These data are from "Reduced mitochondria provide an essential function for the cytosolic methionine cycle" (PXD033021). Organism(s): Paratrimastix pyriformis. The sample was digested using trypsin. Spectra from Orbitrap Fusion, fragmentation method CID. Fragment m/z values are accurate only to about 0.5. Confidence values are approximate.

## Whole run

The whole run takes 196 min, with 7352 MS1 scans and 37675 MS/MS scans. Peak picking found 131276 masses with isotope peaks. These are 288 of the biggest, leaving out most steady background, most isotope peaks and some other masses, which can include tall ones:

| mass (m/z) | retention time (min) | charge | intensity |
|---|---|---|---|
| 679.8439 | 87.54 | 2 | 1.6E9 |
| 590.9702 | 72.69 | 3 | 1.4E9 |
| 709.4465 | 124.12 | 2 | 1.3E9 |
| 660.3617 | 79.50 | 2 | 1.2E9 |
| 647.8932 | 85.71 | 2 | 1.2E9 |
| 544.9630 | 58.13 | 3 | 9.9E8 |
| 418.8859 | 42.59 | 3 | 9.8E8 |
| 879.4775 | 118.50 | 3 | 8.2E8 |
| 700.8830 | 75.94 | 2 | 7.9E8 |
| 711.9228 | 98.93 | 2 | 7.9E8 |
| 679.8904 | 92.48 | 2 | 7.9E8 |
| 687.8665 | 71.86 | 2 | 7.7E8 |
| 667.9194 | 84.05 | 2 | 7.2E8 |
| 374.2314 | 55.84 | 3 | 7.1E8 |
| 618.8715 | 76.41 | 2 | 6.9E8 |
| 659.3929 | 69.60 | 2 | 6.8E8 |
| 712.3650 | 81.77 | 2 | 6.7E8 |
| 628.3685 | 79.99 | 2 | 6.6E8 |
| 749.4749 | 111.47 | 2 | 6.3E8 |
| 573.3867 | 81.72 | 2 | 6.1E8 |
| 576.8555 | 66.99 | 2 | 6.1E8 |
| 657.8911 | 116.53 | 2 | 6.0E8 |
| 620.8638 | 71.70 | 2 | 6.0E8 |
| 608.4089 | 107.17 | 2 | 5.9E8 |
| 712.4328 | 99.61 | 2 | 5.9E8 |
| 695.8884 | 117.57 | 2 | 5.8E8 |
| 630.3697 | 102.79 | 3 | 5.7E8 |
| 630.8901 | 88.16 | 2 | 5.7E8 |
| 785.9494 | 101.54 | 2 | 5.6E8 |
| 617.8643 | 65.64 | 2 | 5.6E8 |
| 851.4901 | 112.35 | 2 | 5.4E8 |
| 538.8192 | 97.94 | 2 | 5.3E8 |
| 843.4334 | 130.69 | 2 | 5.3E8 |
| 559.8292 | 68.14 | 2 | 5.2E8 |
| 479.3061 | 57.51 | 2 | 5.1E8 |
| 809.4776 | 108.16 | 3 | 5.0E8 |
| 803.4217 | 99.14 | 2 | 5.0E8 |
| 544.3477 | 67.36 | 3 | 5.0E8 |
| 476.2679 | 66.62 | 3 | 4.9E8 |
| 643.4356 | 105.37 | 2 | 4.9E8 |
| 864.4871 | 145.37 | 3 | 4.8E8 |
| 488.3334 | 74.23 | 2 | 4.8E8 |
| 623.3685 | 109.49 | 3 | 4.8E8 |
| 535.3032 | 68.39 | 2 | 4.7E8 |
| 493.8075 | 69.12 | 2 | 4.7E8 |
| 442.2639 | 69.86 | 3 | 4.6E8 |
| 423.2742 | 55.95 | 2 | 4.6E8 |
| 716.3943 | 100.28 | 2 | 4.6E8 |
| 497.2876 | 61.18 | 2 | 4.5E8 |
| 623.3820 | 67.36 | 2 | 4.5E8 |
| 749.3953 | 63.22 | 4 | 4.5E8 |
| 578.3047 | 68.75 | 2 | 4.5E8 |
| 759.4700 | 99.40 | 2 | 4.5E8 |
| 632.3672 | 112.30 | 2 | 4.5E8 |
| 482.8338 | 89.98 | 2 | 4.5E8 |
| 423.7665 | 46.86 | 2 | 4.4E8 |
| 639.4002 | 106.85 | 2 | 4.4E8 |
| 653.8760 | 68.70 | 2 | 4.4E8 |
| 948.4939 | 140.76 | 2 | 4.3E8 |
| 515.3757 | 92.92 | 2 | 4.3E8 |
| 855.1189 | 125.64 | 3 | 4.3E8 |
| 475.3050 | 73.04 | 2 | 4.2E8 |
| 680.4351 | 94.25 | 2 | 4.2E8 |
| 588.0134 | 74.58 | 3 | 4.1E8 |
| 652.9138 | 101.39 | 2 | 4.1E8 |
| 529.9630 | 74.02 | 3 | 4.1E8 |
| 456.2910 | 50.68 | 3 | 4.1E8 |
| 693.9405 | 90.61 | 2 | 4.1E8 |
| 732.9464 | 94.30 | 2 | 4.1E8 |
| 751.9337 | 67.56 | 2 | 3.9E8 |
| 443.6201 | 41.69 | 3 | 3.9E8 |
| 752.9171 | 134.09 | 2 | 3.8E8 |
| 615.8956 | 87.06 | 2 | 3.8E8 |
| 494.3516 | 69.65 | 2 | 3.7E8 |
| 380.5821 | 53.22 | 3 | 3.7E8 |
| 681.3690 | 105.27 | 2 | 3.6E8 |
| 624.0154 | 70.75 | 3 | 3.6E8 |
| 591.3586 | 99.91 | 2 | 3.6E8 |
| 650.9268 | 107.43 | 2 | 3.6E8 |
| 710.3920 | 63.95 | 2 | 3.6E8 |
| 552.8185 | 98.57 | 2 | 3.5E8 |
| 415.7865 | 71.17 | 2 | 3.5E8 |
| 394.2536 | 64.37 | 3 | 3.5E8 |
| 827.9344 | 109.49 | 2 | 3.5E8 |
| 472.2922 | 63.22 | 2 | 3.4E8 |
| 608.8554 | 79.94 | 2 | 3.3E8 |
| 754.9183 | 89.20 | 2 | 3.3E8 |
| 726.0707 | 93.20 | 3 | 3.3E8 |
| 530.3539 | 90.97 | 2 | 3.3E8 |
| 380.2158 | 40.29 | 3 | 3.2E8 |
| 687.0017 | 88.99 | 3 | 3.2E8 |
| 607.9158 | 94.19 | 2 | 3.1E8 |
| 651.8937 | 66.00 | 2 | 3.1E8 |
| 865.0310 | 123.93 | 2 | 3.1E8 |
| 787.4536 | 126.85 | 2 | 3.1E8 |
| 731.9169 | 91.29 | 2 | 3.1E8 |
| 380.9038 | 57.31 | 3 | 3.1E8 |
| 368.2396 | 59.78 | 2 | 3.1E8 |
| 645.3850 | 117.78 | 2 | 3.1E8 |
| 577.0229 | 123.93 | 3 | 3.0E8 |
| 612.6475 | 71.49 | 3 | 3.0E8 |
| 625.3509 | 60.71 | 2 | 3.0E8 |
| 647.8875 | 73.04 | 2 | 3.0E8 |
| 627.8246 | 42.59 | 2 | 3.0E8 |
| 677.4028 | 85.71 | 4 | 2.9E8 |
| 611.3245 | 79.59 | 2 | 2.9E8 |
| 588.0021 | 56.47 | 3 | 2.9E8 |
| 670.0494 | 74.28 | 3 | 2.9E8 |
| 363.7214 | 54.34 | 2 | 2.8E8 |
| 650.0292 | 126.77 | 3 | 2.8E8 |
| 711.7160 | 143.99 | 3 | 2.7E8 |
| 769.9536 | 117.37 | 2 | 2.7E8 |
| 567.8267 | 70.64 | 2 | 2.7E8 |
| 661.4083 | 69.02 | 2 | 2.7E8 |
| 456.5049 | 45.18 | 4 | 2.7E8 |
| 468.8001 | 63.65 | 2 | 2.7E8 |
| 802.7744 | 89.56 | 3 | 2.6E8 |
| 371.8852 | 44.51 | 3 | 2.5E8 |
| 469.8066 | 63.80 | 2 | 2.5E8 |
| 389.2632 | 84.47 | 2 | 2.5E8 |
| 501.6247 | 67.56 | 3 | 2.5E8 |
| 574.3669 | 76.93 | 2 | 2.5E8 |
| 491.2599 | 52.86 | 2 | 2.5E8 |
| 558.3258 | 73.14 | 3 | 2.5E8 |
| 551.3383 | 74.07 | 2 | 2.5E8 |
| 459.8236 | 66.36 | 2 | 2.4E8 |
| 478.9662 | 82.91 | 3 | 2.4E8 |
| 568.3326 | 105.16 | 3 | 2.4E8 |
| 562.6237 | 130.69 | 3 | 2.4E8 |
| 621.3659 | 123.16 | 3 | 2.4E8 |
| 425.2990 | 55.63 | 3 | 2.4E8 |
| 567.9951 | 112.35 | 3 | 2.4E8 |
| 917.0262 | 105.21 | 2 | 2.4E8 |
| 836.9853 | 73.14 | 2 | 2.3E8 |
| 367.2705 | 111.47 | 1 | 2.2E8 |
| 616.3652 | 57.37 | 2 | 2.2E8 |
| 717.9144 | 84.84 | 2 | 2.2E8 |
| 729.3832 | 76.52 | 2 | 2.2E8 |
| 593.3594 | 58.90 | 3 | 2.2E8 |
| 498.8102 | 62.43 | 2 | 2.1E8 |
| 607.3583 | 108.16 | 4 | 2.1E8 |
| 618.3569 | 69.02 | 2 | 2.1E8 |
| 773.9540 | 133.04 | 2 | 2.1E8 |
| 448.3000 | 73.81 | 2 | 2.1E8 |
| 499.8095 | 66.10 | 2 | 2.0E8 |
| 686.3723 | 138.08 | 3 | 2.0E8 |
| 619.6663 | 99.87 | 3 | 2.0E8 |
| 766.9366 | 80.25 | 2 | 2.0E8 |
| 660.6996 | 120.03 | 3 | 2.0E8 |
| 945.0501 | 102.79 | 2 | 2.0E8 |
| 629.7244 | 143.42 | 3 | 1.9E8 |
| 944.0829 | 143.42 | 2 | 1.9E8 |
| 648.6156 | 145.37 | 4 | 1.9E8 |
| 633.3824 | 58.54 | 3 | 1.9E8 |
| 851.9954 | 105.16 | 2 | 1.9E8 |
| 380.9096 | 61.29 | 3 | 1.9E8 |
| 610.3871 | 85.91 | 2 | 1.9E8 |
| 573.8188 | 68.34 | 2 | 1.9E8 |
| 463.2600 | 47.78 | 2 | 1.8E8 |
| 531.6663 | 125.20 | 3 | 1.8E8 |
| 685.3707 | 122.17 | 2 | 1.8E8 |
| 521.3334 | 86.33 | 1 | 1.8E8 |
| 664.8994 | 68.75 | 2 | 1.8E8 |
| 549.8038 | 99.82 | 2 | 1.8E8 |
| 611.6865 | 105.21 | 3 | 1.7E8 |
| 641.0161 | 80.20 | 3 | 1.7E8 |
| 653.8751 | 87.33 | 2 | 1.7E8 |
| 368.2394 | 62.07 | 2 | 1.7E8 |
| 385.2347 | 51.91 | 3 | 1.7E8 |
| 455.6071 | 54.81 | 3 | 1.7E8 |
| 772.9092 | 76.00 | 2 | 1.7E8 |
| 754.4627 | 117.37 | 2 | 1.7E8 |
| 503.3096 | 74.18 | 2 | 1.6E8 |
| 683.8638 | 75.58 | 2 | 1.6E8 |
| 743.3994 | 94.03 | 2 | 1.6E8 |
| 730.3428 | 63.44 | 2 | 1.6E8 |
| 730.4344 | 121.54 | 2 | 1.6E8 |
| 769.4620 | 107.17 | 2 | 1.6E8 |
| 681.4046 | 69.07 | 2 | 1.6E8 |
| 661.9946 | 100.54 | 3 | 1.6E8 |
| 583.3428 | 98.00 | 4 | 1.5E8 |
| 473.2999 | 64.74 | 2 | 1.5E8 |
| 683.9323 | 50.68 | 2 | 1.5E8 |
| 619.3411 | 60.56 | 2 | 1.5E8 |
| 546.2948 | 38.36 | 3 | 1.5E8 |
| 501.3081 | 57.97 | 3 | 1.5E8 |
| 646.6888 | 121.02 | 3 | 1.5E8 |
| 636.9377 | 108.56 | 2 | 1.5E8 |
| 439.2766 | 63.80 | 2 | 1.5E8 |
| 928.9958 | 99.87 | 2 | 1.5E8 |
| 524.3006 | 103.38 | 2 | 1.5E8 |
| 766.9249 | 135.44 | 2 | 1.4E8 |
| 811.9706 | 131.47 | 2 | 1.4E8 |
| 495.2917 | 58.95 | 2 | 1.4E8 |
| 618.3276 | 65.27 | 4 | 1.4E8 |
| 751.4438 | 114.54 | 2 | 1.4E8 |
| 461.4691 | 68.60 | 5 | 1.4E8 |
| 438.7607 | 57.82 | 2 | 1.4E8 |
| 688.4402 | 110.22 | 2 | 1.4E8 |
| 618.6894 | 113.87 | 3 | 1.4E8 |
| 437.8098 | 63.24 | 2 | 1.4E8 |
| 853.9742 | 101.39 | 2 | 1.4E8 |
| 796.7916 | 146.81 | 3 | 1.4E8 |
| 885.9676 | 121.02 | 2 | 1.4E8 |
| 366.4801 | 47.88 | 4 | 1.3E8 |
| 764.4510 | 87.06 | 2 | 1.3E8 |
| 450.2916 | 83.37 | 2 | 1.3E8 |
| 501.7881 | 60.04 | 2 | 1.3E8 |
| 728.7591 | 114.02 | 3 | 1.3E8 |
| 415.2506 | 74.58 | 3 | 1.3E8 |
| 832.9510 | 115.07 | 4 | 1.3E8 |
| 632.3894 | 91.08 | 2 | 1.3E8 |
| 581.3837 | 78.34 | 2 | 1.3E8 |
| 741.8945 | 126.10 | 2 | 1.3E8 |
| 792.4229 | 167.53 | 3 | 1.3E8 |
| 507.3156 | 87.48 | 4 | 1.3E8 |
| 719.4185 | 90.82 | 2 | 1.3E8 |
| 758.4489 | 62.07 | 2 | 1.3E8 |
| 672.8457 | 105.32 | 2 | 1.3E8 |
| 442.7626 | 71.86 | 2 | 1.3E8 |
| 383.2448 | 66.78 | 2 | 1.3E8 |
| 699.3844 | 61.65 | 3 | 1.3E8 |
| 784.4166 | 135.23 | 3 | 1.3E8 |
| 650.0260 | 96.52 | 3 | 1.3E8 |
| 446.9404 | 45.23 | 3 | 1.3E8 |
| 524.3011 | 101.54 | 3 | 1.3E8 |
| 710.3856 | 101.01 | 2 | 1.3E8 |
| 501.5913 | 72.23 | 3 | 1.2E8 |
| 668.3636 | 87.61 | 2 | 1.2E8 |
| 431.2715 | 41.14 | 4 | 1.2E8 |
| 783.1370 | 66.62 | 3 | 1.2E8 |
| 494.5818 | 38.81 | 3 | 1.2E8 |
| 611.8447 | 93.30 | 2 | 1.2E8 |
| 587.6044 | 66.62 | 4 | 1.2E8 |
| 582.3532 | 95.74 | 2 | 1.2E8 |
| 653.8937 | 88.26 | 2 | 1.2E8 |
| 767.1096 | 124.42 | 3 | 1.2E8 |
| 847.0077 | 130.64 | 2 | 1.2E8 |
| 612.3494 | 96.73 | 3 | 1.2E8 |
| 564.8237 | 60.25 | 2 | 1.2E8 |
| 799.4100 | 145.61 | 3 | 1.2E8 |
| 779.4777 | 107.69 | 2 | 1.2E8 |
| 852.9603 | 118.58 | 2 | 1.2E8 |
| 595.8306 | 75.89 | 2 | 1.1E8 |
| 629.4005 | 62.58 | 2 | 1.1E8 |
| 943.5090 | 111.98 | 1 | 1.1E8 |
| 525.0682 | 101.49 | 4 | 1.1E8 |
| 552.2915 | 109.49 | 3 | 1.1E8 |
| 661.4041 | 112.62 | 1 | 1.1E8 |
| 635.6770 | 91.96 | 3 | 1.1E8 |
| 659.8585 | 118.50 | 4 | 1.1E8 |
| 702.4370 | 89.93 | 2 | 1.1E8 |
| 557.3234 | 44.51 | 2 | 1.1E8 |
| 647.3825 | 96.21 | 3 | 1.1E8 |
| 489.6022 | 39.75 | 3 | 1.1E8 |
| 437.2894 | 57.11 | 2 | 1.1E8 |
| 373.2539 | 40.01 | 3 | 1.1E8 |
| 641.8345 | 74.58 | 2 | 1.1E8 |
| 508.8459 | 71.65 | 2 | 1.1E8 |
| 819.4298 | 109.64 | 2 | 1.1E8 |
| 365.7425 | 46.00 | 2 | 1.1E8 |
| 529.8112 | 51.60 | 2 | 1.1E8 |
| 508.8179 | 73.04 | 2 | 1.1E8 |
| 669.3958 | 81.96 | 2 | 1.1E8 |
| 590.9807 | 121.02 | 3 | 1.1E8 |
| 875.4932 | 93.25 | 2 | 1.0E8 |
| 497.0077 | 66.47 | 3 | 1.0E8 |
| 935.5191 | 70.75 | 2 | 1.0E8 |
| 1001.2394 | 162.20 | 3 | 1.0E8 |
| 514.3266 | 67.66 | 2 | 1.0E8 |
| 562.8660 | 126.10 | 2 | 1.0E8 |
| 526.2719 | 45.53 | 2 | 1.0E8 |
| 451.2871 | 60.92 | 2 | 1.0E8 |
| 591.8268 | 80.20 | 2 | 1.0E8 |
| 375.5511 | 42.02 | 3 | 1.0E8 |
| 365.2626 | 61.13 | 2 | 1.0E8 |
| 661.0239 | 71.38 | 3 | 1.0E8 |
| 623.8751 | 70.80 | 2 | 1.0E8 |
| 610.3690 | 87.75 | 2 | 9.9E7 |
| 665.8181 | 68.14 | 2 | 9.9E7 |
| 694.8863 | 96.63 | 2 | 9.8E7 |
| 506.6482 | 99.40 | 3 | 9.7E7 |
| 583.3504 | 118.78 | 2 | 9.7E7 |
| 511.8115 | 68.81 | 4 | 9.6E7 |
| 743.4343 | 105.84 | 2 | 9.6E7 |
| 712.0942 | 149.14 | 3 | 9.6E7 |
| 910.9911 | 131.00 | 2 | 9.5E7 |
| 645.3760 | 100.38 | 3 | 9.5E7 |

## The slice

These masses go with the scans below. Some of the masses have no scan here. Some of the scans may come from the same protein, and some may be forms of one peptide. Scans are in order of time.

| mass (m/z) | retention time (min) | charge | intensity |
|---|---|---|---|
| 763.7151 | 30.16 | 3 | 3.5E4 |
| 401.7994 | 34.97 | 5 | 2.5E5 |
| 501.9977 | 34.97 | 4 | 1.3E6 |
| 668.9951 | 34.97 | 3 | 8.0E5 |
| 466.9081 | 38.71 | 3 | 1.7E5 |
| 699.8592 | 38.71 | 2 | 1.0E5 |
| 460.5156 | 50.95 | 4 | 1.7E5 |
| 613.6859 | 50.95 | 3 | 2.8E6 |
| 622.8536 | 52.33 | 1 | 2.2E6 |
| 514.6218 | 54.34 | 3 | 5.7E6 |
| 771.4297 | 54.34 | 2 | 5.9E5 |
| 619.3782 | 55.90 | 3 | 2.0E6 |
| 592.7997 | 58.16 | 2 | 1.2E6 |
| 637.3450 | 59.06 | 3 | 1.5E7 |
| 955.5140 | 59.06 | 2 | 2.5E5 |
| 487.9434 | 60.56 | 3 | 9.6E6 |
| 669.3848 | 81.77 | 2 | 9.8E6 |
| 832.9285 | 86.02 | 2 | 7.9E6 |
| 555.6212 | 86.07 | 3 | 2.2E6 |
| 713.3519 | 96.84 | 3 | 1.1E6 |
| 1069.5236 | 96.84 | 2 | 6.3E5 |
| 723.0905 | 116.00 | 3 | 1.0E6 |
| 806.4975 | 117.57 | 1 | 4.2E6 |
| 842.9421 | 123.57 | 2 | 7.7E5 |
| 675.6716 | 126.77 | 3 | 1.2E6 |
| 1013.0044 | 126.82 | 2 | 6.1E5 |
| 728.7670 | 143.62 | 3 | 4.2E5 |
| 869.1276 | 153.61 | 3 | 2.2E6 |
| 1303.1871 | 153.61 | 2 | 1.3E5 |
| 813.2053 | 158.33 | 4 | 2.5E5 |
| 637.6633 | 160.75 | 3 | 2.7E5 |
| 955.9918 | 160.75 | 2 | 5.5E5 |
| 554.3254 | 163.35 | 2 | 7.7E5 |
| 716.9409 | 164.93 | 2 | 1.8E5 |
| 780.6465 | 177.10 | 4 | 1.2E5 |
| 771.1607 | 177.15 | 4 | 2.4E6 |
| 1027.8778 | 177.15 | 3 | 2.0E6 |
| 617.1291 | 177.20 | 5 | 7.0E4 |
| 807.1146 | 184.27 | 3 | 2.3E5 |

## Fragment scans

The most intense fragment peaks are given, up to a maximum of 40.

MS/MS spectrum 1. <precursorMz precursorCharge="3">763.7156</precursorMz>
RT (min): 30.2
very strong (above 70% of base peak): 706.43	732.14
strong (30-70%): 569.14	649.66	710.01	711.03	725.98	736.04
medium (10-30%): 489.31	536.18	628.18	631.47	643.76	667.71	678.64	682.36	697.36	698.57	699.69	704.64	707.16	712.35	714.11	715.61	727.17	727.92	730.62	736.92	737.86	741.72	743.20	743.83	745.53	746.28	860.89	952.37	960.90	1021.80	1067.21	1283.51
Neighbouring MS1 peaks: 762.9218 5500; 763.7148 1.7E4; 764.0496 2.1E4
Interpreted peaks: [(569.14, "y_5"), (706.43, "y_6 +H"), (1283.51, "y_10"), (712.35, "b_9²⁺"), (860.89, "b_11²⁺ +C[Carbamidomethyl]H"), (960.90, "b_13²⁺ +TV")]
Putative peptide: [TMT6plex]-QRHEIIC[Carbamidomethyl]QEC[Carbamidomethyl]HTVHGR 0.65
From: Ubiquitin carboxyl-terminal hydrolase 47 (PAPYR_2406, A0ABQ8UQC4), if the peptide is right

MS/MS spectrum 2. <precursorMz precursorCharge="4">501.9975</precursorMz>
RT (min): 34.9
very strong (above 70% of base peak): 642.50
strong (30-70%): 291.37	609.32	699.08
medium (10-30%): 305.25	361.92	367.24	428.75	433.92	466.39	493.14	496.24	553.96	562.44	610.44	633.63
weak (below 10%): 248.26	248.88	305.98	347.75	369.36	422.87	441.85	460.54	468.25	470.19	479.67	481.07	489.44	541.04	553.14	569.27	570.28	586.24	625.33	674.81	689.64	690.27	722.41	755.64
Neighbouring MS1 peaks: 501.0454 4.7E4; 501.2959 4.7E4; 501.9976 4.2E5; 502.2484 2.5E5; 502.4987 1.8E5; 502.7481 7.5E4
Interpreted peaks: [(468.25, "y_4"), (569.27, "y_5 +T"), (433.92, "y_7²⁺ +C[Carbamidomethyl]H"), (562.44, "y_9²⁺ +QE"), (642.50, "y_10²⁺ +C[Carbamidomethyl]"), (428.75, "y_10³⁺"), (699.08, "y_11²⁺ +I"), (466.39, "y_11³⁺"), (367.24, "b_1 +[TMT6plex]-H"), (496.24, "b_2 +E"), (609.32, "b_3 +I"), (305.25, "b_3²⁺"), (722.41, "b_4 +I"), (361.92, "b_4²⁺"), (441.85, "b_5²⁺ +C[Carbamidomethyl]"), (570.28, "b_7²⁺ +QE"), (489.44, "y_8-H2O²⁺"), (610.44, "b_3 iso1")]
Putative peptide: [TMT6plex]-HEIIC[Carbamidomethyl]QEC[Carbamidomethyl]HTVHGR 0.99
From: Ubiquitin carboxyl-terminal hydrolase 47 (PAPYR_2406, A0ABQ8UQC4)

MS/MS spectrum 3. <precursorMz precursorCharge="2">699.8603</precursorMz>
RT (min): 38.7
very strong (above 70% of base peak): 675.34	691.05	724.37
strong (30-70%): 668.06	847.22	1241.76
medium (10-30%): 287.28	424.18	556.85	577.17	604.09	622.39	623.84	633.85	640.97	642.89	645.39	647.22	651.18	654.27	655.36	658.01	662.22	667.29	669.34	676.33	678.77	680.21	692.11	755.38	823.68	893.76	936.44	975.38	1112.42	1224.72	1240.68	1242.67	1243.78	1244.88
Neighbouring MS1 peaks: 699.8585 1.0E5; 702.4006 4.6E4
Interpreted peaks: [(675.34, "y_6"), (847.22, "y_8 +GD"), (975.38, "y_9 +Q"), (1112.42, "y_10 +H"), (556.85, "y_10²⁺"), (424.18, "b_2 +[TMT6plex]-GH"), (724.37, "b_5 +QGD"), (936.44, "b_7 +VL"), (577.17, "b_9²⁺ +C[Carbamidomethyl]G"), (691.05, "precursor-H2O²⁺"), (676.33, "y_6 iso1")]
Putative peptide: [TMT6plex]-GHQGDVLC[Carbamidomethyl]GAR 0.99
From: Ribosome assembly protein 4 (PAPYR_10952, A0ABQ8UC11)

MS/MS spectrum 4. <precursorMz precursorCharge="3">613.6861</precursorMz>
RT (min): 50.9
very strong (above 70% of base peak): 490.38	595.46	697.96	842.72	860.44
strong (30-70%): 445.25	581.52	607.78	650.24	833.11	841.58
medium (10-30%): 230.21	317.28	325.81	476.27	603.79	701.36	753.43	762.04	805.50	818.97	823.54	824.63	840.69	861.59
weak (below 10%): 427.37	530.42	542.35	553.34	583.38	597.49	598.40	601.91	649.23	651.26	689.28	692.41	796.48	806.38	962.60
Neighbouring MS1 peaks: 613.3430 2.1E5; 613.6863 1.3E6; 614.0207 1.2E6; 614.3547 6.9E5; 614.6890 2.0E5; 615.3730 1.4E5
Interpreted peaks: [(553.34, "y_5"), (650.24, "y_6 +P"), (325.81, "y_6²⁺"), (860.44, "y_8 +PI"), (649.23, "y_12²⁺"), (697.96, "y_13²⁺ +P"), (762.04, "y_14²⁺ +Q"), (317.28, "b_1 +[TMT6plex]-S"), (445.25, "b_2 +Q"), (542.35, "b_3 +P"), (823.54, "b_6 +PPS"), (490.38, "b_7²⁺ +R"), (595.46, "b_9²⁺ +PI"), (692.41, "b_11²⁺ +PP"), (833.11, "b_14²⁺ +PPS"), (805.50, "b_6-H2O"), (427.37, "b_2-H2O or y_12-H2O³⁺"), (607.78, "precursor-H2O³⁺"), (651.26, "y_6 iso1"), (861.59, "y_8 iso1")]
Putative peptide: [TMT6plex]-SQPPPSRPIPPPPSR 0.99
From: RRM domain-containing protein (PAPYR_5114, A0ABQ8UIK3)

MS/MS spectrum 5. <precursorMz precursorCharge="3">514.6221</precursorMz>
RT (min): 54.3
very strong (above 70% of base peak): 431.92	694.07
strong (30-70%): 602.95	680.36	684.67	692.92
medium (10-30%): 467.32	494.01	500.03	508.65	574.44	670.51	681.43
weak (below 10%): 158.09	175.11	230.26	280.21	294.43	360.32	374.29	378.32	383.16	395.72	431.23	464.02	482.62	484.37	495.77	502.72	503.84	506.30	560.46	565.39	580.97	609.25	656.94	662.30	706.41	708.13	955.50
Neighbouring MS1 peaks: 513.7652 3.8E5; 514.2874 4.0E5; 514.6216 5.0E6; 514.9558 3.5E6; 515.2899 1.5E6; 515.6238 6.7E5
Interpreted peaks: [(175.11, "y_1 +R"), (609.25, "y_5"), (680.36, "y_6 +A"), (955.50, "y_8 +C[Carbamidomethyl]D"), (294.43, "b_1²⁺ +[TMT6plex]-K[TMT6plex]"), (374.29, "b_2²⁺ +C[Carbamidomethyl]"), (431.92, "b_3²⁺ +D"), (467.32, "b_4²⁺ +A"), (574.44, "b_6²⁺ +TL"), (602.95, "b_7²⁺ +G"), (684.67, "b_8²⁺ +Y"), (158.09, "y_1-NH3"), (565.39, "b_6-H2O²⁺"), (681.43, "y_6 iso1")]
Putative peptide: [TMT6plex]-K[TMT6plex]C[Carbamidomethyl]DATLGYR 0.99
From: Ubiquitin carboxyl-terminal hydrolase 47 (PAPYR_2406, A0ABQ8UQC4)

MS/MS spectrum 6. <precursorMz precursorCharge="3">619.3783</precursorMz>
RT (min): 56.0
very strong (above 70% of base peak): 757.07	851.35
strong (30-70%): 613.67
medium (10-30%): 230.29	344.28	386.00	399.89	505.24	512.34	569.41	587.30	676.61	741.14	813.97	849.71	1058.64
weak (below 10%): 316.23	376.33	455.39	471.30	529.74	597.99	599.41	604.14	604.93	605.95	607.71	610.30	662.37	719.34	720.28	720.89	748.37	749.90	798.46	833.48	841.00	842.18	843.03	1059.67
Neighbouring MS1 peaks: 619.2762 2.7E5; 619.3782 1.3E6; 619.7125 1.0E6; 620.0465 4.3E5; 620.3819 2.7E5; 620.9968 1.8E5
Interpreted peaks: [(376.33, "y_1 +K[TMT6plex]"), (505.24, "y_2 +E"), (719.34, "y_4 +TI"), (833.48, "y_5 +N"), (1058.64, "y_7 +PQ"), (529.74, "y_7²⁺"), (757.07, "y_9²⁺ +PK[TMT6plex]"), (344.28, "b_1 +[TMT6plex]-N"), (798.46, "b_3 +PK[TMT6plex]"), (399.89, "b_3²⁺"), (512.34, "b_5²⁺ +PQ"), (569.41, "b_6²⁺ +N"), (676.61, "b_8²⁺ +TI"), (741.14, "b_9²⁺ +E"), (316.23, "a_1"), (613.67, "precursor-H2O³⁺"), (720.28, "y_4 iso1"), (1059.67, "y_7 iso1")]
Putative peptide: [TMT6plex]-NPK[TMT6plex]PQNTIEK[TMT6plex] 0.99
From: RRM domain-containing protein (PAPYR_5114, A0ABQ8UIK3)

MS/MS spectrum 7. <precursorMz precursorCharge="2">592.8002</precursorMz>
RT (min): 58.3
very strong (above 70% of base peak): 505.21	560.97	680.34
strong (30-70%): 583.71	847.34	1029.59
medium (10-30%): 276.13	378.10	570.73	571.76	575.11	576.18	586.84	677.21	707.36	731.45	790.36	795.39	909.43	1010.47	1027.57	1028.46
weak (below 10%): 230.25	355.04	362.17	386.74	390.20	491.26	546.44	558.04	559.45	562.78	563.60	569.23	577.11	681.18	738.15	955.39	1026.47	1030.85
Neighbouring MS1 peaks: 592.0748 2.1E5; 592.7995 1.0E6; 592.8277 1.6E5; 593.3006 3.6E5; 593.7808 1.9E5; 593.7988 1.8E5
Interpreted peaks: [(680.34, "y_6"), (795.39, "y_7 +D"), (390.20, "b_1 +[TMT6plex]-C[Carbamidomethyl]"), (505.21, "b_2 +D"), (576.18, "b_3 +A"), (677.21, "b_4 +T"), (790.36, "b_5 +L"), (847.34, "b_6 +G"), (1010.47, "b_7 +Y"), (378.10, "y_3-NH3"), (491.26, "y_4-NH3"), (362.17, "a_1"), (583.71, "precursor-H2O²⁺"), (681.18, "y_6 iso1")]
Putative peptide: [TMT6plex]-C[Carbamidomethyl]DATLGYR 0.99
From: Ubiquitin carboxyl-terminal hydrolase 47 (PAPYR_2406, A0ABQ8UQC4)

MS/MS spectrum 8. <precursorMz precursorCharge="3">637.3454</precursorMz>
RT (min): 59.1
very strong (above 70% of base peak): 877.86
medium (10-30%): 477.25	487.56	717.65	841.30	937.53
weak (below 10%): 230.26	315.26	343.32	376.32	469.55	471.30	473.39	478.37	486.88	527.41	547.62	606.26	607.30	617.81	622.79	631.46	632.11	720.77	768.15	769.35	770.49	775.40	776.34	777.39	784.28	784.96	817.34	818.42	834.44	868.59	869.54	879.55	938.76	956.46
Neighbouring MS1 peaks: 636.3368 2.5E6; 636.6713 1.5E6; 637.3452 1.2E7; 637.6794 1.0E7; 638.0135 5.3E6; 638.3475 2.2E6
Interpreted peaks: [(376.32, "y_1 +K[TMT6plex]"), (477.25, "y_2 +T"), (606.26, "y_3 +E"), (769.35, "y_4 +Y"), (937.53, "y_6 +PA"), (547.62, "y_7²⁺ +R"), (343.32, "b_1 +[TMT6plex]-L"), (471.30, "b_2 +Q"), (817.34, "b_5 +C[Carbamidomethyl]GE"), (487.56, "b_6²⁺ +R"), (717.65, "b_10²⁺"), (768.15, "b_11²⁺ +T"), (315.26, "a_1"), (478.37, "y_2 iso1"), (770.49, "y_4 iso1"), (818.42, "b_5 iso1")]
Putative peptide: [TMT6plex]-LQC[Carbamidomethyl]GERPAYETK[TMT6plex] 0.99
From: Ubiquitin carboxyl-terminal hydrolase 47 (PAPYR_2406, A0ABQ8UQC4)

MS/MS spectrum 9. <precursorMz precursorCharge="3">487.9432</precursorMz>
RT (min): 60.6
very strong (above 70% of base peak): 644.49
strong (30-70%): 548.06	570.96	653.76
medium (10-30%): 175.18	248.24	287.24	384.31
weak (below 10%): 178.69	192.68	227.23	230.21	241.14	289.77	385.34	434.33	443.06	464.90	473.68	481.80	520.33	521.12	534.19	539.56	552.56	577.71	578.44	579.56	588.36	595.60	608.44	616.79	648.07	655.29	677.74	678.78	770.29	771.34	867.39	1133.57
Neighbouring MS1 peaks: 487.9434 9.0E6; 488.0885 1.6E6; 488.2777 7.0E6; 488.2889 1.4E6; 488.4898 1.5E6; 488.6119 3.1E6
Interpreted peaks: [(175.18, "y_1 +R"), (534.19, "y_4 +PFD"), (443.06, "y_7²⁺ +PPR"), (588.36, "y_10²⁺ +PPP"), (287.24, "b_1 +[TMT6plex]-G"), (384.31, "b_2 +P"), (192.68, "b_2²⁺"), (241.14, "b_3²⁺ +P"), (578.44, "b_4 +P"), (464.90, "b_7²⁺ +PPR"), (644.49, "b_10²⁺ +PFD"), (385.34, "b_2 iso1")]
Putative peptide: [TMT6plex]-GPPPPPRPFDR 0.80
From: RRM domain-containing protein (PAPYR_5114, A0ABQ8UIK3), if the peptide is right

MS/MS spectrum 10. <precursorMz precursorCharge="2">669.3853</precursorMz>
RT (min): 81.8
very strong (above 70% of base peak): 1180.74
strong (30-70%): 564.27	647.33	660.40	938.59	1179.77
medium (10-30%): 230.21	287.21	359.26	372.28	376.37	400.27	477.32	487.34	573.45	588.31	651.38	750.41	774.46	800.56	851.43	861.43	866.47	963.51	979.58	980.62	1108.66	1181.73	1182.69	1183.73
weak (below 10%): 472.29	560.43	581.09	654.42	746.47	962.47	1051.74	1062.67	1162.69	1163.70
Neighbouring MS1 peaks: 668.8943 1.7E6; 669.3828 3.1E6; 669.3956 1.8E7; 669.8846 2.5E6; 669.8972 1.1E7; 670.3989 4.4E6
Interpreted peaks: [(866.47, "y_7"), (979.58, "y_8 +I"), (359.26, "b_1 +[TMT6plex]-E"), (472.29, "b_2 +I"), (573.45, "b_3 +T"), (800.56, "b_5 +VQ"), (963.51, "b_6 +Y"), (1062.67, "b_7 +V"), (1163.70, "b_8 +T"), (962.47, "y_8-NH3"), (654.42, "b_4-H2O"), (660.40, "precursor-H2O²⁺"), (980.62, "y_8 iso1")]
Putative peptide: [TMT6plex]-EITVQYVTR 0.99
From: RNA recognition motif domain (PAPYR_1198, A0ABQ8UXD5)

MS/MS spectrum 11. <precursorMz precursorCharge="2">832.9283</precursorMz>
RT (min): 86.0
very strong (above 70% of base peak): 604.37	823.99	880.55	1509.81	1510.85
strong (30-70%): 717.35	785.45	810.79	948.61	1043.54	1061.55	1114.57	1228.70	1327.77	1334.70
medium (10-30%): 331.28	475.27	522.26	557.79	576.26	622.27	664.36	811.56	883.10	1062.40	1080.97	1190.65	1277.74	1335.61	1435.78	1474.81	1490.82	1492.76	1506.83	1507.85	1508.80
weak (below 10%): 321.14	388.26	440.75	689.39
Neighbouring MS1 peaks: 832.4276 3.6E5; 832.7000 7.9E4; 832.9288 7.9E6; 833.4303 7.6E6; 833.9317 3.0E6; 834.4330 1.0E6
Interpreted peaks: [(622.27, "y_5"), (785.45, "y_6 +Y"), (948.61, "y_7 +Y"), (1061.55, "y_8 +I"), (1190.65, "y_9 +E"), (1277.74, "y_10 +S"), (1334.70, "y_11 +G"), (331.28, "b_1 +[TMT6plex]-T"), (388.26, "b_2 +G"), (475.27, "b_3 +S"), (604.37, "b_4 +E"), (717.35, "b_5 +I"), (880.55, "b_6 +Y"), (1043.54, "b_7 +Y"), (1114.57, "b_8 +A"), (1228.70, "b_9 +N"), (1327.77, "b_10 +V"), (1490.82, "b_11 +Y"), (321.14, "y_2-NH3"), (689.39, "a_5"), (823.99, "precursor-H2O²⁺"), (1062.40, "y_8 iso1"), (1335.61, "y_11 iso1")]
Putative peptide: [TMT6plex]-TGSEIYYANVYR 0.99
From: RRM domain-containing protein (PAPYR_5114, A0ABQ8UIK3)

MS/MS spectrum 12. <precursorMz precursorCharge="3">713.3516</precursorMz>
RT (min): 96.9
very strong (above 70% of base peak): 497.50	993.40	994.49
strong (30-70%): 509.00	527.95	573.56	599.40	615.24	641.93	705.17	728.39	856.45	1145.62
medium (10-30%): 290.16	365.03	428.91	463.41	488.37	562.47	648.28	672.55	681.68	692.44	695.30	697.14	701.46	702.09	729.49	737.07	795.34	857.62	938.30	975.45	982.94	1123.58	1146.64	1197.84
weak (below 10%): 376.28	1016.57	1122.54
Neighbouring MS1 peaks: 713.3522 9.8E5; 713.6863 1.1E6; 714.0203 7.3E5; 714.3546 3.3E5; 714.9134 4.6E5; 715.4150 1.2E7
Interpreted peaks: [(648.28, "y_6"), (795.34, "y_7 +F"), (993.40, "y_9 +PT"), (497.50, "y_9²⁺"), (1122.54, "y_10 +E"), (641.93, "y_11²⁺ +C[Carbamidomethyl]"), (615.24, "b_5"), (728.39, "b_6 +L"), (856.45, "b_7 +Q"), (428.91, "b_7²⁺"), (1016.57, "b_8 +C[Carbamidomethyl]"), (1145.62, "b_9 +E"), (573.56, "b_9²⁺"), (672.55, "b_11²⁺ +PT"), (982.94, "b_17²⁺"), (488.37, "y_9-H2O²⁺"), (737.07, "b_12-H2O²⁺"), (729.49, "b_6 iso1"), (857.62, "b_7 iso1"), (1146.64, "b_9 iso1")]
Putative peptide: [TMT6plex]-ALGSGLQC[Carbamidomethyl]EPTFDESAAR 0.90
From: NAD-dependent epimerase/dehydratase family protein (PAPYR_2414, A0ABQ8USP5)

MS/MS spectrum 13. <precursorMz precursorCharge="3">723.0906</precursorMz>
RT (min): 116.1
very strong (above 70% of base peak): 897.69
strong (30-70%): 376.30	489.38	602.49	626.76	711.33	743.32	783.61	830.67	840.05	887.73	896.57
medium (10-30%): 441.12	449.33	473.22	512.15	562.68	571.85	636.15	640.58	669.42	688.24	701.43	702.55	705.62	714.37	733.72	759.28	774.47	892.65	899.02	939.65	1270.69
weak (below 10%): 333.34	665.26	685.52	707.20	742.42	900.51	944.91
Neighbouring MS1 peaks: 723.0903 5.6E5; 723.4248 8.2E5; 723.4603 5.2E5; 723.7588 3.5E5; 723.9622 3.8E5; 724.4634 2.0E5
Interpreted peaks: [(376.30, "y_1 +K[TMT6plex]"), (489.38, "y_2 +L"), (602.49, "y_3 +L"), (701.43, "y_4 +V"), (897.69, "y_6 +PV"), (449.33, "y_6²⁺"), (669.42, "y_11²⁺"), (688.24, "b_4"), (759.28, "b_5 +A"), (830.67, "b_6 +A"), (571.85, "b_10²⁺"), (1270.69, "b_11 +Q"), (636.15, "b_11²⁺"), (733.72, "b_13²⁺ +PV"), (783.61, "b_14²⁺ +V"), (840.05, "b_15²⁺ +L"), (896.57, "b_16²⁺ +L"), (626.76, "b_11-H2O²⁺"), (774.47, "b_14-H2O²⁺"), (887.73, "b_16-H2O²⁺ or b_7")]
Putative peptide: [TMT6plex]-TEPMAAGPGTQPVVLLK[TMT6plex] 0.99
From: NAD-dependent epimerase/dehydratase family protein (PAPYR_2414, A0ABQ8USP5)

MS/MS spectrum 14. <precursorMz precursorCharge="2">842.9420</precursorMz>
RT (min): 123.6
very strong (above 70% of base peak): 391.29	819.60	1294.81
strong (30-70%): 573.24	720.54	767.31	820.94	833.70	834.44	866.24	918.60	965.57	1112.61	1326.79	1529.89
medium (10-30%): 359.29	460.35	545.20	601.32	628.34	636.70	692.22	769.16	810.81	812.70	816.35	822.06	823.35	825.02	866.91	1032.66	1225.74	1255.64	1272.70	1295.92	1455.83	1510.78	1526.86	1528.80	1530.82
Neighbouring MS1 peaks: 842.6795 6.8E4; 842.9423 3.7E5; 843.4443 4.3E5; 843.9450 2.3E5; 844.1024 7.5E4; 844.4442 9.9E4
Interpreted peaks: [(391.29, "y_3 +SER"), (767.31, "y_6 +NFD"), (965.57, "y_8 +VV"), (1112.61, "y_9 +F"), (1225.74, "y_10 +L"), (1326.79, "y_11 +T"), (359.29, "b_1 +[TMT6plex]-E"), (460.35, "b_2 +T"), (573.24, "b_3 +L"), (720.54, "b_4 +F"), (819.60, "b_5 +V"), (918.60, "b_6 +V"), (1032.66, "b_7 +N"), (1294.81, "b_9 +FD"), (1510.78, "b_11 +SE"), (833.70, "precursor-H2O²⁺"), (1295.92, "b_9 iso1")]
Putative peptide: [TMT6plex]-ETLFVVNFDSER 0.99
From: RNA recognition motif domain (PAPYR_1198, A0ABQ8UXD5)

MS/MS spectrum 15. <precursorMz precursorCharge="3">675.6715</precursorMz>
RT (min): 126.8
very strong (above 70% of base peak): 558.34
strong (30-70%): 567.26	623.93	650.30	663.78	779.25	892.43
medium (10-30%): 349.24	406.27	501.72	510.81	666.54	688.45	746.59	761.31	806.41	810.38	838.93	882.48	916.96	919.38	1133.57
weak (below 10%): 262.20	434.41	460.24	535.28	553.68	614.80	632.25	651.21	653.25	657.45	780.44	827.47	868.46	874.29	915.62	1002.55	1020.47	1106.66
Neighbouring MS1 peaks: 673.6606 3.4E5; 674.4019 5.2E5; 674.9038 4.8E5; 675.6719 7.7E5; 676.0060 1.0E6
Interpreted peaks: [(262.20, "y_2 +SR"), (349.24, "y_3 +S"), (406.27, "y_4 +G"), (535.28, "y_5 +E"), (650.30, "y_6 +D"), (779.25, "y_7 +E"), (892.43, "y_8 +L"), (1106.66, "y_10 +TL"), (553.68, "y_10²⁺"), (806.41, "b_6"), (919.38, "b_7 +I"), (460.24, "b_7²⁺"), (1020.47, "b_8 +T"), (510.81, "b_8²⁺"), (1133.57, "b_9 +L"), (567.26, "b_9²⁺"), (623.93, "b_10²⁺ +L"), (688.45, "b_11²⁺ +E"), (810.38, "b_13²⁺ +DE"), (838.93, "b_14²⁺ +G"), (882.48, "b_15²⁺ +S"), (632.25, "y_6-H2O"), (761.31, "y_7-H2O"), (657.45, "b_5-H2O"), (1002.55, "b_8-H2O"), (501.72, "b_8-H2O²⁺"), (558.34, "b_9-H2O²⁺"), (614.80, "b_10-H2O²⁺"), (916.96, "b_16-H2O²⁺"), (651.21, "y_6 iso1"), (780.44, "y_7 iso1")]
Putative peptide: [TMT6plex]-SVDGSMITLLEDEGSSR 0.99
From: RRM domain-containing protein (PAPYR_5114, A0ABQ8UIK3)

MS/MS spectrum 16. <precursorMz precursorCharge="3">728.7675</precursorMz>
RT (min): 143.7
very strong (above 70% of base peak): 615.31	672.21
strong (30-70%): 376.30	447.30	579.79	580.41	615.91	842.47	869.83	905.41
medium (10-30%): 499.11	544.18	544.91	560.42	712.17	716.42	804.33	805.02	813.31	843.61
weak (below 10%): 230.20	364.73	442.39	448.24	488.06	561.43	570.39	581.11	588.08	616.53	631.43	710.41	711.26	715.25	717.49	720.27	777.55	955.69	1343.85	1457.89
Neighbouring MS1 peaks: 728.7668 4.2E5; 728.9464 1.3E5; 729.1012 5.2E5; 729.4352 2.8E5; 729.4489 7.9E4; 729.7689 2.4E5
Interpreted peaks: [(376.30, "y_1 +K[TMT6plex]"), (447.30, "y_2 +A"), (560.42, "y_3 +L"), (631.43, "y_4 +A"), (364.73, "y_5²⁺ +P"), (842.47, "y_6 +N"), (955.69, "y_7 +L"), (715.25, "b_5"), (488.06, "b_7²⁺ +VC[Carbamidomethyl]"), (544.18, "b_8²⁺ +L"), (579.79, "b_9²⁺ +A"), (615.31, "b_10²⁺ +A"), (672.21, "b_11²⁺ +L"), (777.55, "b_13²⁺ +NP"), (813.31, "b_14²⁺ +A"), (869.83, "b_15²⁺ +L"), (905.41, "b_16²⁺ +A"), (710.41, "y_5-H2O"), (448.24, "y_2 iso1"), (561.43, "y_3 iso1"), (843.61, "y_6 iso1")]
Putative peptide: [TMT6plex]-AATLEVC[Carbamidomethyl]LAALNPALAK[TMT6plex] 0.90
From: NAD-dependent epimerase/dehydratase family protein (PAPYR_2414, A0ABQ8USP5)

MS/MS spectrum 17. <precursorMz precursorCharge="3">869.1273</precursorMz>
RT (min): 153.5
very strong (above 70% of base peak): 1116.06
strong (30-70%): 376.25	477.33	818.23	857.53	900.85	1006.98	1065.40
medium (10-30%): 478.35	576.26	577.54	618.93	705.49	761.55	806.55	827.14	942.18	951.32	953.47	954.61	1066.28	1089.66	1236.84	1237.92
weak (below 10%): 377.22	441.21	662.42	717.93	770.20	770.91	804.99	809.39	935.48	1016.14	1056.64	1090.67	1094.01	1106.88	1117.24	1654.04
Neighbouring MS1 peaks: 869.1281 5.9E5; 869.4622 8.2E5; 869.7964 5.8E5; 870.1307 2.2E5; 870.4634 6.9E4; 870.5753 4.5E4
Interpreted peaks: [(376.25, "y_1 +K[TMT6plex]"), (477.33, "y_2 +T"), (576.26, "y_3 +V"), (705.49, "y_4 +E"), (806.55, "y_5 +T"), (953.47, "y_6 +F"), (577.54, "y_8²⁺ +SL"), (1089.66, "b_8"), (1236.84, "b_9 +F"), (618.93, "b_9²⁺"), (662.42, "b_10²⁺ +S"), (827.14, "b_13²⁺ +ESL"), (900.85, "b_14²⁺ +F"), (951.32, "b_15²⁺ +T"), (1065.40, "b_17²⁺ +EV"), (935.48, "y_6-H2O"), (717.93, "b_11-H2O²⁺"), (818.23, "b_13-H2O²⁺"), (942.18, "b_15-H2O²⁺"), (1006.98, "b_16-H2O²⁺"), (1106.88, "b_18-H2O²⁺"), (761.55, "b_5 or b_12-H2O²⁺"), (377.22, "y_1 iso1"), (478.35, "y_2 iso1"), (954.61, "y_6 iso1"), (1090.67, "b_8 iso1"), (1237.92, "b_9 iso1")]
Putative peptide: [TMT6plex]-SIDDTNTLFSESLFTEVTK[TMT6plex] 0.99
From: NAD-dependent epimerase/dehydratase family protein (PAPYR_2414, A0ABQ8USP5)

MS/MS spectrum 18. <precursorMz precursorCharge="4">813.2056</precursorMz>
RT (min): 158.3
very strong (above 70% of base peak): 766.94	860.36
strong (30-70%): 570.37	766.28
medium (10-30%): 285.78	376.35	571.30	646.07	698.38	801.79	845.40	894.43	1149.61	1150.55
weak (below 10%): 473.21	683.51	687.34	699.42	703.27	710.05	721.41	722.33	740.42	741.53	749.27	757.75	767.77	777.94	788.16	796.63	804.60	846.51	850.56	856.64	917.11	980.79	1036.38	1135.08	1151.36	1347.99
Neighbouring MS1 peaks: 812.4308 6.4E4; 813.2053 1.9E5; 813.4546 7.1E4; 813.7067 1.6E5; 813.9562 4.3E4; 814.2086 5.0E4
Interpreted peaks: [(376.35, "y_1 +K[TMT6plex]"), (473.21, "y_2 +P"), (570.37, "y_3 +P"), (285.78, "y_3²⁺"), (683.51, "y_4 +L"), (740.42, "y_5 +G"), (860.36, "y_14²⁺"), (980.79, "y_16²⁺ +QL"), (698.38, "b_5"), (845.40, "b_6 +F"), (646.07, "b_10²⁺"), (710.05, "b_11²⁺ +Q"), (766.28, "b_12²⁺ +L"), (1135.08, "b_19²⁺"), (571.30, "y_3 iso1"), (699.42, "b_5 iso1"), (741.53, "y_5 iso1"), (846.51, "b_6 iso1")]
Putative peptide: [TMT6plex]-QLAGVFPANYQLPDPQEGIEIGLPPK[TMT6plex] 0.90
From: NAD-dependent epimerase/dehydratase family protein (PAPYR_2414, A0ABQ8USP5)

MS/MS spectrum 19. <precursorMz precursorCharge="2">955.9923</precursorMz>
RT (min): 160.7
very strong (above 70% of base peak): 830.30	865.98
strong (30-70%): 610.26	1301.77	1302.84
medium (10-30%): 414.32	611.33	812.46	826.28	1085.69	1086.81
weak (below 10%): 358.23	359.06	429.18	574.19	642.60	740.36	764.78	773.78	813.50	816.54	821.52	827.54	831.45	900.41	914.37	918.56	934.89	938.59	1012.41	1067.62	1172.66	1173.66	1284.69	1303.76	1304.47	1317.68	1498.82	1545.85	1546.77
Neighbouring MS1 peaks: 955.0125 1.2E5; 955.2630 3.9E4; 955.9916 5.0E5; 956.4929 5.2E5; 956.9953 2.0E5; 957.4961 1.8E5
Interpreted peaks: [(610.26, "y_5"), (826.28, "y_7 +SE"), (1012.41, "y_8 +W"), (414.32, "b_2 +[TMT6plex]-AI"), (812.46, "b_6"), (1085.69, "b_8 +SW"), (1172.66, "b_9 +S"), (1301.77, "b_10 +E"), (1545.85, "b_12 +PF"), (1067.62, "b_8-H2O"), (1284.69, "b_10-NH3"), (611.33, "y_5 iso1"), (813.50, "b_6 iso1"), (1546.77, "b_12 iso1")]
Putative peptide: [TMT6plex]-AIPETASWSEPFIAY 0.99
From: NAD-dependent epimerase/dehydratase family protein (PAPYR_2414, A0ABQ8USP5)

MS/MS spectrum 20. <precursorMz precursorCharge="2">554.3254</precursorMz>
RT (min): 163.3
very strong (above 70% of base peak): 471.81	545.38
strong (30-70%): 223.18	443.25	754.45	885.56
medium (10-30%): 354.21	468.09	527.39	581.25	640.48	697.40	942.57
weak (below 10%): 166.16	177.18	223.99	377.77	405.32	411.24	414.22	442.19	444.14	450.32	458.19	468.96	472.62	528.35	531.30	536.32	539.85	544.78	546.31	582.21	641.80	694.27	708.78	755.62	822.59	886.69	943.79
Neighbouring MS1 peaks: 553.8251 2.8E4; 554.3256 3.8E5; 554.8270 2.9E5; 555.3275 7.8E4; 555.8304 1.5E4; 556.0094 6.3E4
Interpreted peaks: [(166.16, "y_1 +F"), (223.18, "y_2 +G"), (354.21, "y_3 +M"), (411.24, "y_4 +G"), (468.09, "y_5 +G"), (581.25, "y_6 +L"), (694.27, "y_7 +I"), (414.22, "b_2 +[TMT6plex]-AL"), (527.39, "b_3 +I"), (640.48, "b_4 +L"), (697.40, "b_5 +G"), (754.45, "b_6 +G"), (885.56, "b_7 +M"), (942.57, "b_8 +G"), (450.32, "y_5-H2O"), (545.38, "precursor-H2O²⁺"), (468.96, "y_5 iso1"), (528.35, "b_3 iso1"), (582.21, "y_6 iso1"), (755.62, "b_6 iso1"), (886.69, "b_7 iso1")]
Putative peptide: [TMT6plex]-ALILGGMGF 0.99
From: NAD-dependent epimerase/dehydratase family protein (PAPYR_2414, A0ABQ8USP5)

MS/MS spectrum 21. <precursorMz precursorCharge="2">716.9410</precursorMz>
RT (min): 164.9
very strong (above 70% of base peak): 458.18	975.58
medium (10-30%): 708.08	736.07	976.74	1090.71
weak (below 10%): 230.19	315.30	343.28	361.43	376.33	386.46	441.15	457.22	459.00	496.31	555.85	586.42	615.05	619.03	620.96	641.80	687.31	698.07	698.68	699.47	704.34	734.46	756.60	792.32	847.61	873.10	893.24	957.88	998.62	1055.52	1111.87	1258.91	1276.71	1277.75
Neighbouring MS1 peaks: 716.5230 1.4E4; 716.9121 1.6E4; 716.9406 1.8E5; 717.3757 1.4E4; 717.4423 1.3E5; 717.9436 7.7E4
Interpreted peaks: [(734.46, "y_6"), (847.61, "y_7 +I"), (975.58, "y_8 +Q"), (1090.71, "y_9 +N[Deamidated]"), (343.28, "b_1 +[TMT6plex]-I"), (458.18, "b_2 +N[Deamidated]"), (586.42, "b_3 +Q"), (699.47, "b_4 +I"), (998.62, "b_7 +LSV"), (1111.87, "b_8 +L"), (1258.91, "b_9 +F"), (441.15, "b_2-NH3"), (315.30, "a_1"), (708.08, "precursor-H2O²⁺"), (459.00, "b_2 iso1"), (976.74, "y_8 iso1")]
Putative peptide: [TMT6plex]-IN[Deamidated]QILSVLFR 0.85 or [TMT6plex]-INQ[Deamidated]ILSVLFR 0.15
Same sequence; the site is what is uncertain.
From: NAD-dependent epimerase/dehydratase family protein (PAPYR_2414, A0ABQ8USP5)

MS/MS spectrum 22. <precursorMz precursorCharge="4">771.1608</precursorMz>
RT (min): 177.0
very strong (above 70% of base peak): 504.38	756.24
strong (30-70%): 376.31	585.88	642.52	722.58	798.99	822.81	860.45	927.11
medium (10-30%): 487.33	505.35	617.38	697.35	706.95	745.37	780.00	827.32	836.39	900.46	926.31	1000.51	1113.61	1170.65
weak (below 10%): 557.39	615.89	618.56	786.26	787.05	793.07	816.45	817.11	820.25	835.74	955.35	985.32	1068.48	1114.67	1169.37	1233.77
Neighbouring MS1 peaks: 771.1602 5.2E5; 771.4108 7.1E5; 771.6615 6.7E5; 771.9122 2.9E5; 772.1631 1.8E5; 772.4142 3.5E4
Interpreted peaks: [(376.31, "y_1 +K[TMT6plex]"), (504.38, "y_2 +Q"), (617.38, "y_3 +L"), (745.37, "y_5 +GA"), (816.45, "y_6 +A"), (615.89, "y_10²⁺"), (722.58, "y_12²⁺ +NV"), (836.39, "y_14²⁺ +VQ"), (900.46, "y_15²⁺ +Q"), (985.32, "y_17²⁺ +GL"), (1000.51, "b_6"), (1113.61, "b_7 +I"), (1170.65, "b_8 +G"), (585.88, "b_8²⁺"), (642.52, "b_9²⁺ +L"), (820.25, "b_12²⁺ +QVQ"), (955.35, "b_15²⁺ +NVG"), (1169.37, "b_19²⁺"), (487.33, "y_2-NH3"), (505.35, "y_2 iso1"), (618.56, "y_3 iso1"), (1114.67, "b_7 iso1")]
Putative peptide: [TMT6plex]-TEDFYDIGLQVQNVGEDLAGALQK[TMT6plex] 0.99
From: Ubiquitin carboxyl-terminal hydrolase 47 (PAPYR_2406, A0ABQ8UQC4)

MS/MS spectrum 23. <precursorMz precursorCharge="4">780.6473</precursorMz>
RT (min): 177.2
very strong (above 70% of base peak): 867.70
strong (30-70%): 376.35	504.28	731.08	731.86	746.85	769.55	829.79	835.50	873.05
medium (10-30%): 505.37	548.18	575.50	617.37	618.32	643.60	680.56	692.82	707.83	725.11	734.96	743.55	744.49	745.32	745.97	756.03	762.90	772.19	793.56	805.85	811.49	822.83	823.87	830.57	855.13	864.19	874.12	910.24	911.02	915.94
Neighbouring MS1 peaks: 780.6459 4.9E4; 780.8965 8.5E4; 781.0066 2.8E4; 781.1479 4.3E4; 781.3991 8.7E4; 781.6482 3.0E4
Interpreted peaks: [(376.35, "y_1 +K[TMT6plex]"), (504.28, "y_2 +Q"), (617.37, "y_3 +L"), (805.85, "y_13²⁺"), (855.13, "y_14²⁺ +V"), (505.37, "y_2 iso1")]
Putative peptide: [TMT6plex]-TEDFYDIGLQVQNVGEDLAGALQK[TMT6plex] plus a calcium ion in place of two protons (+37.947 Da), site not determined 0.40
From: Ubiquitin carboxyl-terminal hydrolase 47 (PAPYR_2406, A0ABQ8UQC4), if the peptide is right

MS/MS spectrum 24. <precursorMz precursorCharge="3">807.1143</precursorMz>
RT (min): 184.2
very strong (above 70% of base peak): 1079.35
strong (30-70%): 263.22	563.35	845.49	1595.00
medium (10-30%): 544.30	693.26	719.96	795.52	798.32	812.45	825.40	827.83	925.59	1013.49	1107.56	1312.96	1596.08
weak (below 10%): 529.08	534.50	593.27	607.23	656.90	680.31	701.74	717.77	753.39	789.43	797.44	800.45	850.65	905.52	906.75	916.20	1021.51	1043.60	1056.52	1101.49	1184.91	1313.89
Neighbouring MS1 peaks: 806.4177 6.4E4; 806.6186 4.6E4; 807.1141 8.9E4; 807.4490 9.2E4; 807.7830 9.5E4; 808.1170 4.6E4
Interpreted peaks: [(263.22, "y_2 +PF"), (544.30, "y_5 +PLA"), (825.40, "y_8 +PPS"), (1107.56, "y_11 +PNA"), (812.45, "b_5"), (925.59, "b_6 +L"), (1056.52, "b_7 +M"), (529.08, "b_7²⁺"), (656.90, "b_9²⁺ +QQ"), (1595.00, "b_12 +PNA"), (798.32, "b_12²⁺"), (1043.60, "b_17²⁺"), (1079.35, "b_18²⁺ +A"), (795.52, "b_5-NH3"), (753.39, "b_11-H2O²⁺"), (1596.08, "b_12 iso1")]
Putative peptide: [TMT6plex]-LEQLVLMQQPNAPPSPLAPF 0.90
From: NAD-dependent epimerase/dehydratase family protein (PAPYR_2414, A0ABQ8USP5)

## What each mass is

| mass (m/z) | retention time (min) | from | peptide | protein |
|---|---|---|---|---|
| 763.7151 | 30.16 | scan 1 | [TMT6plex]-QRHEIIC[Carbamidomethyl]QEC[Carbamidomethyl]HTVHGR (uncertain) | Ubiquitin carboxyl-terminal hydrolase 47 (A0ABQ8UQC4), if the peptide is right |
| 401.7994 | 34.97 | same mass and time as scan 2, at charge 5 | [TMT6plex]-HEIIC[Carbamidomethyl]QEC[Carbamidomethyl]HTVHGR | Ubiquitin carboxyl-terminal hydrolase 47 (A0ABQ8UQC4) |
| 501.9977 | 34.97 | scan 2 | [TMT6plex]-HEIIC[Carbamidomethyl]QEC[Carbamidomethyl]HTVHGR | Ubiquitin carboxyl-terminal hydrolase 47 (A0ABQ8UQC4) |
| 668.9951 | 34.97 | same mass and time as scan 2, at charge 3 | [TMT6plex]-HEIIC[Carbamidomethyl]QEC[Carbamidomethyl]HTVHGR | Ubiquitin carboxyl-terminal hydrolase 47 (A0ABQ8UQC4) |
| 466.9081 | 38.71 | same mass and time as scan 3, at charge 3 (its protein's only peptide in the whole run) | [TMT6plex]-GHQGDVLC[Carbamidomethyl]GAR | Ribosome assembly protein 4 (A0ABQ8UC11) (rests on one peptide) |
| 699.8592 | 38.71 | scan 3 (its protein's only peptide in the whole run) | [TMT6plex]-GHQGDVLC[Carbamidomethyl]GAR | Ribosome assembly protein 4 (A0ABQ8UC11) (rests on one peptide) |
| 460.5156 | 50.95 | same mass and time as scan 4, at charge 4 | [TMT6plex]-SQPPPSRPIPPPPSR | RRM domain-containing protein (A0ABQ8UIK3) |
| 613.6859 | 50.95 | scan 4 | [TMT6plex]-SQPPPSRPIPPPPSR | RRM domain-containing protein (A0ABQ8UIK3) |
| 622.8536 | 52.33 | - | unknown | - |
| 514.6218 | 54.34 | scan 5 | [TMT6plex]-K[TMT6plex]C[Carbamidomethyl]DATLGYR | Ubiquitin carboxyl-terminal hydrolase 47 (A0ABQ8UQC4) |
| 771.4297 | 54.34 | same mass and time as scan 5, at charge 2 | [TMT6plex]-K[TMT6plex]C[Carbamidomethyl]DATLGYR | Ubiquitin carboxyl-terminal hydrolase 47 (A0ABQ8UQC4) |
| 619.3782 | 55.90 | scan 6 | [TMT6plex]-NPK[TMT6plex]PQNTIEK[TMT6plex] | RRM domain-containing protein (A0ABQ8UIK3) |
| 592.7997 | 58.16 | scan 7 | [TMT6plex]-C[Carbamidomethyl]DATLGYR | Ubiquitin carboxyl-terminal hydrolase 47 (A0ABQ8UQC4) |
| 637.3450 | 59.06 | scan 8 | [TMT6plex]-LQC[Carbamidomethyl]GERPAYETK[TMT6plex] | Ubiquitin carboxyl-terminal hydrolase 47 (A0ABQ8UQC4) |
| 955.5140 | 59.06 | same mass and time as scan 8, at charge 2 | [TMT6plex]-LQC[Carbamidomethyl]GERPAYETK[TMT6plex] | Ubiquitin carboxyl-terminal hydrolase 47 (A0ABQ8UQC4) |
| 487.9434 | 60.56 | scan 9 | [TMT6plex]-GPPPPPRPFDR (uncertain) | RRM domain-containing protein (A0ABQ8UIK3), if the peptide is right |
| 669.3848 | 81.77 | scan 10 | [TMT6plex]-EITVQYVTR | RNA recognition motif domain (A0ABQ8UXD5) |
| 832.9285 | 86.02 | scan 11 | [TMT6plex]-TGSEIYYANVYR | RRM domain-containing protein (A0ABQ8UIK3) |
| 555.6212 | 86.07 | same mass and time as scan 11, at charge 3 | [TMT6plex]-TGSEIYYANVYR | RRM domain-containing protein (A0ABQ8UIK3) |
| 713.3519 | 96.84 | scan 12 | [TMT6plex]-ALGSGLQC[Carbamidomethyl]EPTFDESAAR | NAD-dependent epimerase/dehydratase family protein (A0ABQ8USP5) |
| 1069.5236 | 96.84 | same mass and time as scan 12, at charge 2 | [TMT6plex]-ALGSGLQC[Carbamidomethyl]EPTFDESAAR | NAD-dependent epimerase/dehydratase family protein (A0ABQ8USP5) |
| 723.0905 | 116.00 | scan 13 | [TMT6plex]-TEPMAAGPGTQPVVLLK[TMT6plex] | NAD-dependent epimerase/dehydratase family protein (A0ABQ8USP5) |
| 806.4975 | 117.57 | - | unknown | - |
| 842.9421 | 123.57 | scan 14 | [TMT6plex]-ETLFVVNFDSER | RNA recognition motif domain (A0ABQ8UXD5) |
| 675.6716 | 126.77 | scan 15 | [TMT6plex]-SVDGSMITLLEDEGSSR | RRM domain-containing protein (A0ABQ8UIK3) |
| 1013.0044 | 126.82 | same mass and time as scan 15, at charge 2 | [TMT6plex]-SVDGSMITLLEDEGSSR | RRM domain-containing protein (A0ABQ8UIK3) |
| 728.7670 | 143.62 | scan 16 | [TMT6plex]-AATLEVC[Carbamidomethyl]LAALNPALAK[TMT6plex] | NAD-dependent epimerase/dehydratase family protein (A0ABQ8USP5) |
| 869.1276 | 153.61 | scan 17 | [TMT6plex]-SIDDTNTLFSESLFTEVTK[TMT6plex] | NAD-dependent epimerase/dehydratase family protein (A0ABQ8USP5) |
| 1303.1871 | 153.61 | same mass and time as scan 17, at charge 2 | [TMT6plex]-SIDDTNTLFSESLFTEVTK[TMT6plex] | NAD-dependent epimerase/dehydratase family protein (A0ABQ8USP5) |
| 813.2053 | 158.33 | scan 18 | [TMT6plex]-QLAGVFPANYQLPDPQEGIEIGLPPK[TMT6plex] | NAD-dependent epimerase/dehydratase family protein (A0ABQ8USP5) |
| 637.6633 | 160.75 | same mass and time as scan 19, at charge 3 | [TMT6plex]-AIPETASWSEPFIAY | NAD-dependent epimerase/dehydratase family protein (A0ABQ8USP5) |
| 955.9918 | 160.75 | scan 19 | [TMT6plex]-AIPETASWSEPFIAY | NAD-dependent epimerase/dehydratase family protein (A0ABQ8USP5) |
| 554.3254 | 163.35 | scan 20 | [TMT6plex]-ALILGGMGF | NAD-dependent epimerase/dehydratase family protein (A0ABQ8USP5) |
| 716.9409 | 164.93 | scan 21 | [TMT6plex]-IN[Deamidated]QILSVLFR (site uncertain) | NAD-dependent epimerase/dehydratase family protein (A0ABQ8USP5) |
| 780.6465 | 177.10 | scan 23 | [TMT6plex]-TEDFYDIGLQVQNVGEDLAGALQK[TMT6plex], carrying a calcium ion in place of two protons (+37.947 Da) at an undetermined site (only a guess) | Ubiquitin carboxyl-terminal hydrolase 47 (A0ABQ8UQC4), if the peptide is right |
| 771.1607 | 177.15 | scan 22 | [TMT6plex]-TEDFYDIGLQVQNVGEDLAGALQK[TMT6plex] | Ubiquitin carboxyl-terminal hydrolase 47 (A0ABQ8UQC4) |
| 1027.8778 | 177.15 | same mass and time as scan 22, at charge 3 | [TMT6plex]-TEDFYDIGLQVQNVGEDLAGALQK[TMT6plex] | Ubiquitin carboxyl-terminal hydrolase 47 (A0ABQ8UQC4) |
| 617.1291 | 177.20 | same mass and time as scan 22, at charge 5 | [TMT6plex]-TEDFYDIGLQVQNVGEDLAGALQK[TMT6plex] | Ubiquitin carboxyl-terminal hydrolase 47 (A0ABQ8UQC4) |
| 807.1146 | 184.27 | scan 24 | [TMT6plex]-LEQLVLMQQPNAPPSPLAPF | NAD-dependent epimerase/dehydratase family protein (A0ABQ8USP5) |

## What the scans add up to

- Scans 2, 5, 7, 8 and 22: 5 peptides of Ubiquitin carboxyl-terminal hydrolase 47 (PAPYR_2406, A0ABQ8UQC4). These scans cover residues 476-487, 543-580 and 601-609 of its 1023 residues. Scans 1 and 23 may belong here too.
- Scans 4, 6, 11 and 15: 4 peptides of RRM domain-containing protein (PAPYR_5114, A0ABQ8UIK3). These scans cover residues 10-19, 312-323, 352-368 and 492-506 of its 744 residues. Scan 9 may belong here too.
- Scans 10 and 14: 2 peptides of RNA recognition motif domain (PAPYR_1198, A0ABQ8UXD5). These scans cover residues 99-110 and 165-173 of its 359 residues.
- Scans 12, 13, 16, 17, 18, 19, 20, 21 and 24: 9 peptides of NAD-dependent epimerase/dehydratase family protein (PAPYR_2414, A0ABQ8USP5). These scans cover residues 4910-4945, 5084-5101, 5539-5547, 5571-5585, 5784-5793, 5957-5982, 6071-6090 and 6784-6800 of its 6895 residues.